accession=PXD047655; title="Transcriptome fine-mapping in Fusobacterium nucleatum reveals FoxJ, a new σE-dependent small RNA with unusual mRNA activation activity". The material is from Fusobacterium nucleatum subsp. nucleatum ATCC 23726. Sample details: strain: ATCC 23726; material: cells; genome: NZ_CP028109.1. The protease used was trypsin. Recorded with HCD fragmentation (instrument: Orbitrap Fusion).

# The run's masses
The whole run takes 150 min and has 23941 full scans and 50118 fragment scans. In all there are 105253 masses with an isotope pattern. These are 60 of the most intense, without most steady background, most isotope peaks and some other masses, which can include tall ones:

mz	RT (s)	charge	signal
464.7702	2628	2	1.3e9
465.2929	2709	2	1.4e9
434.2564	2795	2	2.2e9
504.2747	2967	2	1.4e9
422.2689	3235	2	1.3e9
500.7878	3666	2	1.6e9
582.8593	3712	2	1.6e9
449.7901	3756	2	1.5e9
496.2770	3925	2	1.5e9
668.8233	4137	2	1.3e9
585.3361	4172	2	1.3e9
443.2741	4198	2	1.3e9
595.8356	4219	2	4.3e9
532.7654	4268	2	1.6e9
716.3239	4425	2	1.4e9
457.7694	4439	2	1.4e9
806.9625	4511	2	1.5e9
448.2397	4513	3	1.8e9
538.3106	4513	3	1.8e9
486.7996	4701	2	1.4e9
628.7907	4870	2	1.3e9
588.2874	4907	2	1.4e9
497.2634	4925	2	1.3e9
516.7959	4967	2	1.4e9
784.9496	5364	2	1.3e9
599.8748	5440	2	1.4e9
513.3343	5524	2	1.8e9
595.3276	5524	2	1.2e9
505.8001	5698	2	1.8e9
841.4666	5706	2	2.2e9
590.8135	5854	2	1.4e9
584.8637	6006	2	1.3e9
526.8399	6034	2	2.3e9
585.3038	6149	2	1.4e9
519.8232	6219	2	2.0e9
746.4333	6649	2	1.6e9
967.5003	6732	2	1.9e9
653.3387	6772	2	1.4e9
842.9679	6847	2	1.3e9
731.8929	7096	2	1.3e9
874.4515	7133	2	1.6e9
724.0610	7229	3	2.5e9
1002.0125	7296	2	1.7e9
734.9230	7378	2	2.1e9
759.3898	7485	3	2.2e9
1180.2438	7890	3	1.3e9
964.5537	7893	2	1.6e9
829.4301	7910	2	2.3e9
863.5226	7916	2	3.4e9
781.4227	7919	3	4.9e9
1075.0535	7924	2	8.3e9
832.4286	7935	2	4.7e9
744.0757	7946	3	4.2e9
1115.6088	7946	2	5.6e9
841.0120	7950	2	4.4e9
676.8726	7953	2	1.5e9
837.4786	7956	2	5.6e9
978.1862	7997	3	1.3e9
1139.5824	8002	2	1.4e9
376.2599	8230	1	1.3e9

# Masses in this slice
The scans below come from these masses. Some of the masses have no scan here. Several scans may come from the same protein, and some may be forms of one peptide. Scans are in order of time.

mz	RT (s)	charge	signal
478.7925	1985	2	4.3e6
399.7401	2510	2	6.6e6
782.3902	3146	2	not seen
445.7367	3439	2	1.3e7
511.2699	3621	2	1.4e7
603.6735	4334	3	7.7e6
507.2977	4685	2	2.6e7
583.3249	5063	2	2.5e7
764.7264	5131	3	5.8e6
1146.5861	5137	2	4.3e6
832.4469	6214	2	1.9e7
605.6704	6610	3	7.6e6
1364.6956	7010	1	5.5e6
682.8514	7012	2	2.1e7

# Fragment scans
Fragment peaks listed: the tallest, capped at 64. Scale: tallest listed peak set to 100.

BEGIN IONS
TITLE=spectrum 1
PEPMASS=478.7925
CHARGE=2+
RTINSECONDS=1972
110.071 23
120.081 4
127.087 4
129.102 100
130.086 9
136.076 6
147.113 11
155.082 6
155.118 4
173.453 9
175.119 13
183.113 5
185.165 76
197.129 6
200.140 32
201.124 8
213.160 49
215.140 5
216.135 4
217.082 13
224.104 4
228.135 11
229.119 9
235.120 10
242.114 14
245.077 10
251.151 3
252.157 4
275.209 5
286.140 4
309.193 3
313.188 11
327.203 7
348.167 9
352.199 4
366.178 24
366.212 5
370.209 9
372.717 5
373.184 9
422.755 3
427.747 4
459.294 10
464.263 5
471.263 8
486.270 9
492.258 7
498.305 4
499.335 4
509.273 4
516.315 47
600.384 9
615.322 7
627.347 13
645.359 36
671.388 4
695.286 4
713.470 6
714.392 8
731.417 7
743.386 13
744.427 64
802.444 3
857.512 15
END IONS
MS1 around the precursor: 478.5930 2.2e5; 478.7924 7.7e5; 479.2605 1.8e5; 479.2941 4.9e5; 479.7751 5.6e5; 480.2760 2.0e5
Peak assignments:
m/z 147.11: y1
m/z 275.21: y2
m/z 459.29: y4
m/z 516.32: y5
m/z 645.36: y6
m/z 744.43: y7
m/z 372.72: y7++
m/z 857.51: y8
m/z 213.16: b2
m/z 129.10: y1-H2O
m/z 130.09: y1-NH3
m/z 498.31: y5-H2O
m/z 627.35: y6-H2O
m/z 185.17: a2
m/z 127.09: int(GP-CO)
m/z 155.08: int(GP)
m/z 201.12: int(VE-CO)
m/z 216.14: int(SK)
m/z 224.10: int(GPS-H2O)
m/z 229.12: int(VE)
m/z 242.11: int(GPS)
m/z 286.14: int(VEG)
m/z 313.19: int(PSK)
m/z 370.21: int(GPSK)
Leading candidate: VLVEGPSKK
Certainty: 0.99
Competing matches: none
Source protein: tRNA-2-methylthio-N(6)-dimethylallyladenosine synthase (miaB, Q8RG43)

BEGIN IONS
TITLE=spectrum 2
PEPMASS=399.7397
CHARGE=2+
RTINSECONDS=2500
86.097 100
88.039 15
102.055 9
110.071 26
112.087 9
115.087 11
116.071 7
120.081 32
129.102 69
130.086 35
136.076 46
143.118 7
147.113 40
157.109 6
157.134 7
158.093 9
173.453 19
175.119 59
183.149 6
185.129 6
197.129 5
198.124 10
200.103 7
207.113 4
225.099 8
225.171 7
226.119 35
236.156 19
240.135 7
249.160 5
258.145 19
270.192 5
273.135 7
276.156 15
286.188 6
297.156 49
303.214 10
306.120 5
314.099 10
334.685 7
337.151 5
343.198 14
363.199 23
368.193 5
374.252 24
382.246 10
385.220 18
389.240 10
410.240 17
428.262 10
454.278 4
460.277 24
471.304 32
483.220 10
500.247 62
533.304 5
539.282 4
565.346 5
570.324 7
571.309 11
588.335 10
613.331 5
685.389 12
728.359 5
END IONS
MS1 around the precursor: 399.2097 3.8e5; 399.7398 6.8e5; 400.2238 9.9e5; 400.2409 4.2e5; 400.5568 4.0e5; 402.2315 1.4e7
Peak assignments:
m/z 147.11: y1
m/z 276.16: y2
m/z 389.24: y3
m/z 460.28: y4
m/z 588.34: y5
m/z 685.39: y6
m/z 343.20: y6++
m/z 410.24: b4
m/z 129.10: y1-H2O
m/z 130.09: y1-NH3
m/z 258.15: y2-H2O
m/z 570.32: y5-H2O
m/z 571.31: y5-NH3
m/z 334.69: y6-NH3++
m/z 183.15: a2
m/z 382.25: a4
m/z 297.16: int(PQA)
m/z 539.28: int(PQAIE)
m/z 86.10: L/I immonium
m/z 102.06: E immonium
Leading candidate: IPQAIEK
Certainty: 0.99
Competing matches: none
Source protein: tRNA-2-methylthio-N(6)-dimethylallyladenosine synthase (miaB, Q8RG43)

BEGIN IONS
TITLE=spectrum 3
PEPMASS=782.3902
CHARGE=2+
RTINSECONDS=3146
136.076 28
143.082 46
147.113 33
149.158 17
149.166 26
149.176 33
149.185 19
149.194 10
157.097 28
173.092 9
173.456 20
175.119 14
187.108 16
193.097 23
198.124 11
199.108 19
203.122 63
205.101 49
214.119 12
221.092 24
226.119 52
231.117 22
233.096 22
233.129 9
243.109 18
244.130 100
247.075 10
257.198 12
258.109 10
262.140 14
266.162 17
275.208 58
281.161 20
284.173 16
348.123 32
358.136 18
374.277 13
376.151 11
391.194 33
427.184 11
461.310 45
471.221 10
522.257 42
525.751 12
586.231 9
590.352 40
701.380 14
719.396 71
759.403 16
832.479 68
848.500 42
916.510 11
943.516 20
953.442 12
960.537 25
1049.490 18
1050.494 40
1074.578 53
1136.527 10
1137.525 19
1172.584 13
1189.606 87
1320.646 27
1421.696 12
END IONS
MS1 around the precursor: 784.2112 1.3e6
Peak assignments:
m/z 147.11: y1
m/z 275.21: y2
m/z 374.28: y3
m/z 461.31: y4
m/z 590.35: y5
m/z 719.40: y6
m/z 832.48: y7
m/z 960.54: y8
m/z 1074.58: y9
m/z 1189.61: y10
m/z 1320.65: y11
m/z 1421.70: y12
m/z 143.08: b2
m/z 244.13: b3
m/z 257.20: y2-H2O
m/z 701.38: y6-H2O
m/z 943.52: y8-NH3
m/z 1172.58: y10-NH3
m/z 226.12: b3-H2O
m/z 586.23: b6-H2O
m/z 173.09: int(AT)
m/z 187.11: int(SV)
m/z 205.10: int(TM-CO)
m/z 233.10: int(TM)
m/z 243.11: int(NQ)
m/z 247.08: int(MD)
m/z 348.12: int(TMD)
m/z 358.14: int(DNQ)
m/z 471.22: int(DNQI)
Leading candidate: AATMDNQIEESVKK
Certainty: 0.99
Competing matches: none
Source protein: tRNA-2-methylthio-N(6)-dimethylallyladenosine synthase (miaB, Q8RG43)

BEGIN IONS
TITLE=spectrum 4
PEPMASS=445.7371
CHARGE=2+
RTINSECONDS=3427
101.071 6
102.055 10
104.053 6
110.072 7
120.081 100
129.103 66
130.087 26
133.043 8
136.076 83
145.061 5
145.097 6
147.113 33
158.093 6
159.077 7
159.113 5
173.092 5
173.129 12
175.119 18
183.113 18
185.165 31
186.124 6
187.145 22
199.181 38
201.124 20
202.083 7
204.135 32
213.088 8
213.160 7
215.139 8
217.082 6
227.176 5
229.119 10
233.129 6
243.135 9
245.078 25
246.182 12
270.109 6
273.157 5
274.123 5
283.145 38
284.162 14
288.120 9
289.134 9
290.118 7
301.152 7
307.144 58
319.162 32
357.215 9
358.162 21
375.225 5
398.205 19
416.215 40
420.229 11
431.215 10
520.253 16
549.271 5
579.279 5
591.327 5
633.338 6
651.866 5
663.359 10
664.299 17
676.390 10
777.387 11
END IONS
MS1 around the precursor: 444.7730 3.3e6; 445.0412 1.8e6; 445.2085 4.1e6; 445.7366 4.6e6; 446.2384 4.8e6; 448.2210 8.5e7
Peak assignments:
m/z 147.11: y1
m/z 307.14: y2
m/z 420.23: y3
m/z 549.27: y4
m/z 664.30: y5
m/z 777.39: y6
m/z 227.18: b2
m/z 129.10: y1-H2O
m/z 130.09: y1-NH3
m/z 289.13: y2-H2O
m/z 290.12: y2-NH3
m/z 199.18: a2
m/z 102.06: E immonium
m/z 133.04: C(cam) immonium
Leading candidate: LLDEIC[Carbamidomethyl]K
Certainty: 0.99
Competing matches: none
Source protein: tRNA-2-methylthio-N(6)-dimethylallyladenosine synthase (miaB, Q8RG43)

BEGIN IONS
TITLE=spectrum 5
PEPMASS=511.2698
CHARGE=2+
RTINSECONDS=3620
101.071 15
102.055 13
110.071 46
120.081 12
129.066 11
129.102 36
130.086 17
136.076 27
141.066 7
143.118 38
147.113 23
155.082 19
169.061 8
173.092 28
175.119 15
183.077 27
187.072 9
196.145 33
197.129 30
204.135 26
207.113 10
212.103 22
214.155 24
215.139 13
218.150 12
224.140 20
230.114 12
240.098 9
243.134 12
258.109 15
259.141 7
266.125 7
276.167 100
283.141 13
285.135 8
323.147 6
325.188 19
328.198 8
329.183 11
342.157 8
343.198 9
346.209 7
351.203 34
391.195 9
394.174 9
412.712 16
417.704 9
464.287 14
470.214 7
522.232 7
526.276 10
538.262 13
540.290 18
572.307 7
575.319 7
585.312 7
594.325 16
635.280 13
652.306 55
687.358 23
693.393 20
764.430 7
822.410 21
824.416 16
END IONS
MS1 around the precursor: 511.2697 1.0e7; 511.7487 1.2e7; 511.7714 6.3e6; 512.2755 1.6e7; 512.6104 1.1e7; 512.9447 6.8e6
Peak assignments:
m/z 147.11: y1
m/z 204.14: y2
m/z 351.20: y3
m/z 464.29: y4
m/z 693.39: y6
m/z 764.43: y7
m/z 187.07: b2
m/z 258.11: b3
m/z 129.10: y1-H2O
m/z 130.09: y1-NH3
m/z 575.32: y5-NH3
m/z 169.06: b2-H2O
m/z 240.10: b3-H2O
m/z 102.06: a1
m/z 230.11: a3
m/z 325.19: int(TQI-H2O)
m/z 343.20: int(TQI)
m/z 101.07: Q immonium
m/z 120.08: F immonium
Leading candidate: EGAATQIFGK
Certainty: 0.99
Competing matches: none
Source protein: tRNA-2-methylthio-N(6)-dimethylallyladenosine synthase (miaB, Q8RG43)

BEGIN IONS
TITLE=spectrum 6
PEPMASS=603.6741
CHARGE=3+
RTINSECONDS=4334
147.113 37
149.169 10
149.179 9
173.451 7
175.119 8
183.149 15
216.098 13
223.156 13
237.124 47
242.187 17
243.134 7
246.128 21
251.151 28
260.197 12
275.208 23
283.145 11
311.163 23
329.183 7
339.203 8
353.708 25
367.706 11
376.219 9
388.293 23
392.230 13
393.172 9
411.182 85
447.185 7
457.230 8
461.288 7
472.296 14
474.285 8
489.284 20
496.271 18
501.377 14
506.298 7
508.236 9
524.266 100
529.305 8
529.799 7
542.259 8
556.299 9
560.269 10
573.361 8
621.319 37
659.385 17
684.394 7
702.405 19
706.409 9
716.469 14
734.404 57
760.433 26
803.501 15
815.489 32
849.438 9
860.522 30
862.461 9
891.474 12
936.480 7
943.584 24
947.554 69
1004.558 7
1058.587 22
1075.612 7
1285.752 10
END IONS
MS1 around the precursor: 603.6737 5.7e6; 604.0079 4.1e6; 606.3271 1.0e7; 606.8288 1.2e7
Peak assignments:
m/z 147.11: y1
m/z 275.21: y2
m/z 388.29: y3
m/z 501.38: y4
m/z 716.47: y6
m/z 803.50: y7
m/z 860.52: y8
m/z 947.55: y9
m/z 474.29: y9++
m/z 1075.61: y10
m/z 1285.75: y12
m/z 411.18: b3
m/z 524.27: b4
m/z 621.32: b5
m/z 311.16: b5++
m/z 734.40: b6
m/z 367.71: b6++
m/z 862.46: b7
m/z 1058.59: y10-NH3
m/z 529.31: y10-H2O++
m/z 529.80: y10-NH3++
m/z 393.17: b3-H2O
m/z 246.13: a2
m/z 496.27: a4
m/z 706.41: a6
m/z 216.10: int(QS)
m/z 223.16: int(LH-CO)
m/z 242.19: int(LK)
m/z 251.15: int(LH)
m/z 329.18: int(LQS)
m/z 339.20: int(PLQ)
m/z 461.29: int(LHLP)
Leading candidate: C[Carbamidomethyl]LHLPLQSGSSQILKK
Certainty: 0.99
Competing matches: none
Source protein: tRNA-2-methylthio-N(6)-dimethylallyladenosine synthase (miaB, Q8RG43)
Another precursor seems to contribute: TYKLEVDVIK, 2+, precursor 604.35. Ions: y2 260.20, b4 506.30, y5 573.36, y6 702.41, y7 815.49, b7 849.44, y8 943.58

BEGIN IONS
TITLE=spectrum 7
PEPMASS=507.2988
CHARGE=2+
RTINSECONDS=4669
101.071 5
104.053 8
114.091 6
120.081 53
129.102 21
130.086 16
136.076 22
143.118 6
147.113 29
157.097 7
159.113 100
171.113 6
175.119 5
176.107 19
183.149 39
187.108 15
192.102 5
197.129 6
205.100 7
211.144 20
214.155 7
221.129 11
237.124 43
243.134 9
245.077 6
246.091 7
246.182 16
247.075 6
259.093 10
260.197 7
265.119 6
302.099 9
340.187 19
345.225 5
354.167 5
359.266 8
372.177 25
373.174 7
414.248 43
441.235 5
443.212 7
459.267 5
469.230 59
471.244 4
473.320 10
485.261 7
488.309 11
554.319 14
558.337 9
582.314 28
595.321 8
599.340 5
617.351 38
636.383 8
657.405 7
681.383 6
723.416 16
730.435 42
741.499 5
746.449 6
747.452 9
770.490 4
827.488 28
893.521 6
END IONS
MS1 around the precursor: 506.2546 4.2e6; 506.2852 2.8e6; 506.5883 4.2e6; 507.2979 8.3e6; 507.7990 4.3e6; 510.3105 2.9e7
Peak assignments:
m/z 147.11: y1
m/z 246.18: y2
m/z 359.27: y3
m/z 488.31: y4
m/z 617.35: y5
m/z 730.44: y6
m/z 827.49: y7
m/z 414.25: y7++
m/z 187.11: b2
m/z 129.10: y1-H2O
m/z 130.09: y1-NH3
m/z 599.34: y5-H2O
m/z 159.11: a2
m/z 340.19: int(PLE)
m/z 354.17: int(LEE-H2O)
m/z 372.18: int(LEE)
m/z 469.23: int(PLEE)
m/z 471.24: int(EEIV)
m/z 485.26: int(LEEI)
m/z 582.31: int(PLEEI)
m/z 681.38: int(PLEEIV)
Leading candidate: SVPLEEIVK
Certainty: 0.99
Competing matches: none
Source protein: tRNA-2-methylthio-N(6)-dimethylallyladenosine synthase (miaB, Q8RG43)

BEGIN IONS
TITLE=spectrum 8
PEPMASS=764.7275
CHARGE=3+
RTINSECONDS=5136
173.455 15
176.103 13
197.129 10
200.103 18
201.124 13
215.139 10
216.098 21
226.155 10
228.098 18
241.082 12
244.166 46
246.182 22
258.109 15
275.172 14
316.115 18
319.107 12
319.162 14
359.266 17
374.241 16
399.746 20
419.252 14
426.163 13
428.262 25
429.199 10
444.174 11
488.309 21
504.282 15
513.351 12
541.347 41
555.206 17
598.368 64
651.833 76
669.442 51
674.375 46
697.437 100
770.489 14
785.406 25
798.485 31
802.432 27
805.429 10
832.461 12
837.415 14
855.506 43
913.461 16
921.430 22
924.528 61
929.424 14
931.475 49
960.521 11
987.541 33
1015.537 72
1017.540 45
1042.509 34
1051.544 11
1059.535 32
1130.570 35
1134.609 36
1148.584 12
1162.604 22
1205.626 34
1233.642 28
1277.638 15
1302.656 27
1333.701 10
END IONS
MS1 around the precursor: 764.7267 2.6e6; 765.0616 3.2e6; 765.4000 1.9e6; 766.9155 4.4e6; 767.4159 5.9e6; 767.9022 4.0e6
Peak assignments:
m/z 246.18: y2
m/z 359.27: y3
m/z 488.31: y4
m/z 674.38: y6
m/z 802.43: y7
m/z 931.48: y8
m/z 1059.54: y9
m/z 1130.57: y10
m/z 1277.64: y11
m/z 428.26: b4
m/z 541.35: b5
m/z 598.37: b6
m/z 697.44: b7
m/z 798.49: b8
m/z 399.75: b8++
m/z 855.51: b9
m/z 1015.54: b10
m/z 1162.60: b11
m/z 1233.64: b12
m/z 785.41: y7-NH3
m/z 913.46: y8-H2O
m/z 1042.51: y9-NH3
m/z 419.25: b9-H2O++
m/z 513.35: a5
m/z 669.44: a7
m/z 770.49: a8
m/z 987.54: a10
m/z 1134.61: a11
m/z 197.13: int(TI-H2O)
m/z 200.10: int(AQ)
m/z 201.12: int(VT)
m/z 215.14: int(TI)
m/z 258.11: int(QE)
m/z 316.12: int(GEE)
m/z 319.11: int(TGC[Carbamidomethyl])
m/z 429.20: int(GEEL)
m/z 444.17: int(EQGE)
Leading candidate: RGTIIGVTGC[Carbamidomethyl]FAQEQGEELVK
Certainty: 0.99
Competing matches: none
Source protein: tRNA-2-methylthio-N(6)-dimethylallyladenosine synthase (miaB, Q8RG43)

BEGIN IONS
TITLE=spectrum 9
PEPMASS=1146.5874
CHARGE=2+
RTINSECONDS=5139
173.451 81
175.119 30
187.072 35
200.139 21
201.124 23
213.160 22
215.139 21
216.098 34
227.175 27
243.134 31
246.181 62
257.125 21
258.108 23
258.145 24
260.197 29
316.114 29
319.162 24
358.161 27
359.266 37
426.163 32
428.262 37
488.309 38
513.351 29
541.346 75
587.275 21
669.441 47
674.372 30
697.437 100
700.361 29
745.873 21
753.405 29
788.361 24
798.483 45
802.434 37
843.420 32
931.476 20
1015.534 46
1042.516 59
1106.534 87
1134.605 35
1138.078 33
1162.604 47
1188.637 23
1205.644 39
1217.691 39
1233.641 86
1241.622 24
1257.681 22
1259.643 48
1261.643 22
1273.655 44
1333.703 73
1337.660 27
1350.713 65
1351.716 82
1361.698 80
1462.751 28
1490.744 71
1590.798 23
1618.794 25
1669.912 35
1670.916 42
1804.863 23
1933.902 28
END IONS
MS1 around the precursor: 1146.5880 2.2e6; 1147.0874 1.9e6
The same neutral mass as scan 8, at another charge and at about the same time. Shared peaks include that scan's b11, b12, y2, y3, y4, y6, y7 and y8.
Peak assignments:
m/z 246.18: y2
m/z 359.27: y3
m/z 488.31: y4
m/z 674.37: y6
m/z 802.43: y7
m/z 931.48: y8
m/z 428.26: b4
m/z 541.35: b5
m/z 697.44: b7
m/z 798.48: b8
m/z 1015.53: b10
m/z 1162.60: b11
m/z 1233.64: b12
m/z 1361.70: b13
m/z 1490.74: b14
m/z 745.87: b14++
m/z 1618.79: b15
m/z 1804.86: b17
m/z 1933.90: b18
m/z 513.35: a5
m/z 669.44: a7
m/z 1134.61: a11
m/z 1205.64: a12
m/z 1333.70: a13
m/z 1462.75: a14
m/z 1590.80: a15
m/z 1138.08: parent-NH3++
m/z 187.07: int(GE)
m/z 201.12: int(VT)
m/z 213.16: int(LV)
m/z 215.14: int(TI)
m/z 227.18: int(II)
m/z 243.13: int(EL)
m/z 258.11: int(QE)
m/z 258.15: int(GVT)
m/z 316.11: int(GEE)
Leading candidate: RGTIIGVTGC[Carbamidomethyl]FAQEQGEELVK
Certainty: 0.99
Competing matches: none
Source protein: tRNA-2-methylthio-N(6)-dimethylallyladenosine synthase (miaB, Q8RG43)

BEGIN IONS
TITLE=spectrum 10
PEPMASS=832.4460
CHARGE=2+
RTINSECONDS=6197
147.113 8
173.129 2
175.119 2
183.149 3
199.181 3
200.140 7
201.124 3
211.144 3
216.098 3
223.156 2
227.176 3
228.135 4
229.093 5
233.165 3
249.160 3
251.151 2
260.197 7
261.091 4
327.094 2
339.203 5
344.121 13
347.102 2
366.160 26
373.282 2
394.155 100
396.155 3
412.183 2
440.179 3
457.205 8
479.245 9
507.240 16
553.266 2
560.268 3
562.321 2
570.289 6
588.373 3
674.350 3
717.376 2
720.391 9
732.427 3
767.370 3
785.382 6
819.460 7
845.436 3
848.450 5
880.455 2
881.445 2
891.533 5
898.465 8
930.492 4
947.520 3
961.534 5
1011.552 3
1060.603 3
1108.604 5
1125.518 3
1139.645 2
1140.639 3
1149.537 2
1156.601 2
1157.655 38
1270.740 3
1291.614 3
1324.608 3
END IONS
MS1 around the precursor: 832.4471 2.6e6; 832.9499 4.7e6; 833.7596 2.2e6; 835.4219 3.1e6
Peak assignments:
m/z 147.11: y1
m/z 260.20: y2
m/z 373.28: y3
m/z 588.37: y5
m/z 732.43: y7
m/z 819.46: y8
m/z 947.52: y9
m/z 1060.60: y10
m/z 1157.66: y11
m/z 1270.74: y12
m/z 394.16: b3
m/z 507.24: b4
m/z 717.38: b6
m/z 845.44: b7
m/z 1291.61: b12
m/z 930.49: y9-NH3
m/z 1139.65: y11-H2O
m/z 1140.64: y11-NH3
m/z 366.16: a3
m/z 479.25: a4
m/z 183.15: int(LP-CO)
m/z 199.18: int(IL-CO)
m/z 211.14: int(LP)
m/z 216.10: int(QS)
m/z 223.16: int(LH-CO)
m/z 227.18: int(IL)
m/z 251.15: int(LH)
m/z 339.20: int(PLQ)
m/z 570.29: int(PLQSGS)
Leading candidate: C[Pyro-carbamidomethyl]LHLPLQSGSSQILK
Certainty: 0.70
Competing matches: anything else (0.30)
Source protein: tRNA-2-methylthio-N(6)-dimethylallyladenosine synthase (miaB, Q8RG43), if the peptide is right

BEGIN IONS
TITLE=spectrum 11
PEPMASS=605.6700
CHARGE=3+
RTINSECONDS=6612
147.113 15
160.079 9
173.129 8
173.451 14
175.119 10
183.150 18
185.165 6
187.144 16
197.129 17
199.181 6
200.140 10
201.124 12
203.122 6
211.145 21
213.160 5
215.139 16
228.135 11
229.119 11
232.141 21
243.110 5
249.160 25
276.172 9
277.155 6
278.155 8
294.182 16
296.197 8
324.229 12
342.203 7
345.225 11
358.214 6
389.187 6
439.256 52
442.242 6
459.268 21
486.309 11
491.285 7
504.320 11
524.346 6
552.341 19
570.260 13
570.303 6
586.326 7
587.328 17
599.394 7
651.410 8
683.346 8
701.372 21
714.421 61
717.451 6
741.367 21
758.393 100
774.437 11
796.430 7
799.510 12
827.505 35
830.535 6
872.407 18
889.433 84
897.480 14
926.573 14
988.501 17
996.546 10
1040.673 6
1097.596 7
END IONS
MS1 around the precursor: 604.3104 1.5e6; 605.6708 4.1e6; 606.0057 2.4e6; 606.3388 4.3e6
Peak assignments:
m/z 175.12: y1
m/z 232.14: y2
m/z 345.23: y3
m/z 459.27: y4
m/z 587.33: y5
m/z 701.37: y6
m/z 758.39: y7
m/z 889.43: y8
m/z 988.50: y9
m/z 276.17: b2
m/z 486.31: b4
m/z 599.39: b5
m/z 714.42: b6
m/z 827.51: b7
m/z 926.57: b8
m/z 442.24: y4-NH3
m/z 570.30: y5-NH3
m/z 741.37: y7-NH3
m/z 872.41: y8-NH3
m/z 799.51: a7
m/z 183.15: int(PI-CO)
m/z 185.17: int(IV-CO)
m/z 200.14: int(NI-CO)
m/z 201.12: int(ID-CO)
m/z 211.15: int(PI)
m/z 213.16: int(IV)
m/z 228.14: int(NI)
m/z 229.12: int(ID)
m/z 243.11: int(NQ)
m/z 324.23: int(PII)
m/z 342.20: int(IID)
m/z 358.21: int(FPI)
m/z 439.26: int(PIID)
m/z 552.34: int(PIIDI)
m/z 651.41: int(PIIDIV)
Leading candidate: KFPIIDIVMGNQNIGR
Certainty: 0.99
Competing matches: none
Source protein: tRNA-2-methylthio-N(6)-dimethylallyladenosine synthase (miaB, Q8RG43)

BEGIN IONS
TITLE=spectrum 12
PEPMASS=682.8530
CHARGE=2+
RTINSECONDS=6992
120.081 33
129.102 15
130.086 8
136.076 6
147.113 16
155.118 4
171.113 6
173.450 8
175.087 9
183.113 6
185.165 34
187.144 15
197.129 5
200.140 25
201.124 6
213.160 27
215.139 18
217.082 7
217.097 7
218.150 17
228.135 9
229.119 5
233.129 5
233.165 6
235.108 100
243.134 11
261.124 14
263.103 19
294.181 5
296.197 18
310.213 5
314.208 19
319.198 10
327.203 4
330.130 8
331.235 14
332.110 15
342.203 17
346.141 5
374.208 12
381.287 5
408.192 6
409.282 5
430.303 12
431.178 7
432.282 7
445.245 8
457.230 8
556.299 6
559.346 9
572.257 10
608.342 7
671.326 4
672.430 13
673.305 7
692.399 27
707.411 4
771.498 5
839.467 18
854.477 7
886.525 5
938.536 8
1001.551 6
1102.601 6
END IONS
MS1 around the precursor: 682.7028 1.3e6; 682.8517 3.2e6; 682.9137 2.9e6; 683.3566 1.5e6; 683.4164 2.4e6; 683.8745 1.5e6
Peak assignments:
m/z 147.11: y1
m/z 218.15: y2
m/z 331.24: y3
m/z 430.30: y4
m/z 559.35: y5
m/z 672.43: y6
m/z 771.50: y7
m/z 886.53: y8
m/z 1001.55: y9
m/z 1102.60: y10
m/z 263.10: b2
m/z 129.10: y1-H2O
m/z 130.09: y1-NH3
m/z 200.14: y2-H2O
m/z 201.12: y2-NH3
m/z 314.21: y3-NH3
m/z 346.14: b3-H2O
m/z 235.11: a2
m/z 330.13: int(DDV)
m/z 332.11: int(TDD)
m/z 342.20: int(VIE)
m/z 431.18: int(TDDV)
m/z 457.23: int(DVIE)
m/z 120.08: F immonium
Leading candidate: DFTDDVIEVIAK
Certainty: 0.99
Competing matches: none
Source protein: tRNA-2-methylthio-N(6)-dimethylallyladenosine synthase (miaB, Q8RG43)
Another precursor seems to contribute: VLTLVFPYIATK, 2+, precursor 682.91. Ions: b2 213.16, y3 319.20, y4 432.28, y6 692.40, y7 839.47, y8 938.54

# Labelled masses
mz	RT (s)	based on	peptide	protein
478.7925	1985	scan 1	VLVEGPSKK	miaB
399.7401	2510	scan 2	IPQAIEK	miaB
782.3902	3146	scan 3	AATMDNQIEESVKK	miaB
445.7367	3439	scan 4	LLDEIC[Carbamidomethyl]K	miaB
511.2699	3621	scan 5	EGAATQIFGK	miaB
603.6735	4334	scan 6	C[Carbamidomethyl]LHLPLQSGSSQILKK	miaB
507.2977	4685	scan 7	SVPLEEIVK	miaB
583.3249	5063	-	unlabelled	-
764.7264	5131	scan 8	RGTIIGVTGC[Carbamidomethyl]FAQEQGEELVK	miaB
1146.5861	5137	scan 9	RGTIIGVTGC[Carbamidomethyl]FAQEQGEELVK	miaB
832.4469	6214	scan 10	C[Pyro-carbamidomethyl]LHLPLQSGSSQILK (uncertain)	miaB, if the peptide is right
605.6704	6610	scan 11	KFPIIDIVMGNQNIGR	miaB
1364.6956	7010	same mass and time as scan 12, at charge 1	DFTDDVIEVIAK	miaB
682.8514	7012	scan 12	DFTDDVIEVIAK	miaB

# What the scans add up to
- Scans 1, 2, 3, 4, 5, 6, 7, 8, 9, 11 and 12: 10 peptides of tRNA-2-methylthio-N(6)-dimethylallyladenosine synthase (miaB, Q8RG43). These scans cover residues 51-60, 71-114, 172-180, 216-222, 238-249, 256-271, 341-354 and 382-390 of its 435 residues. Scan 10 may belong here too.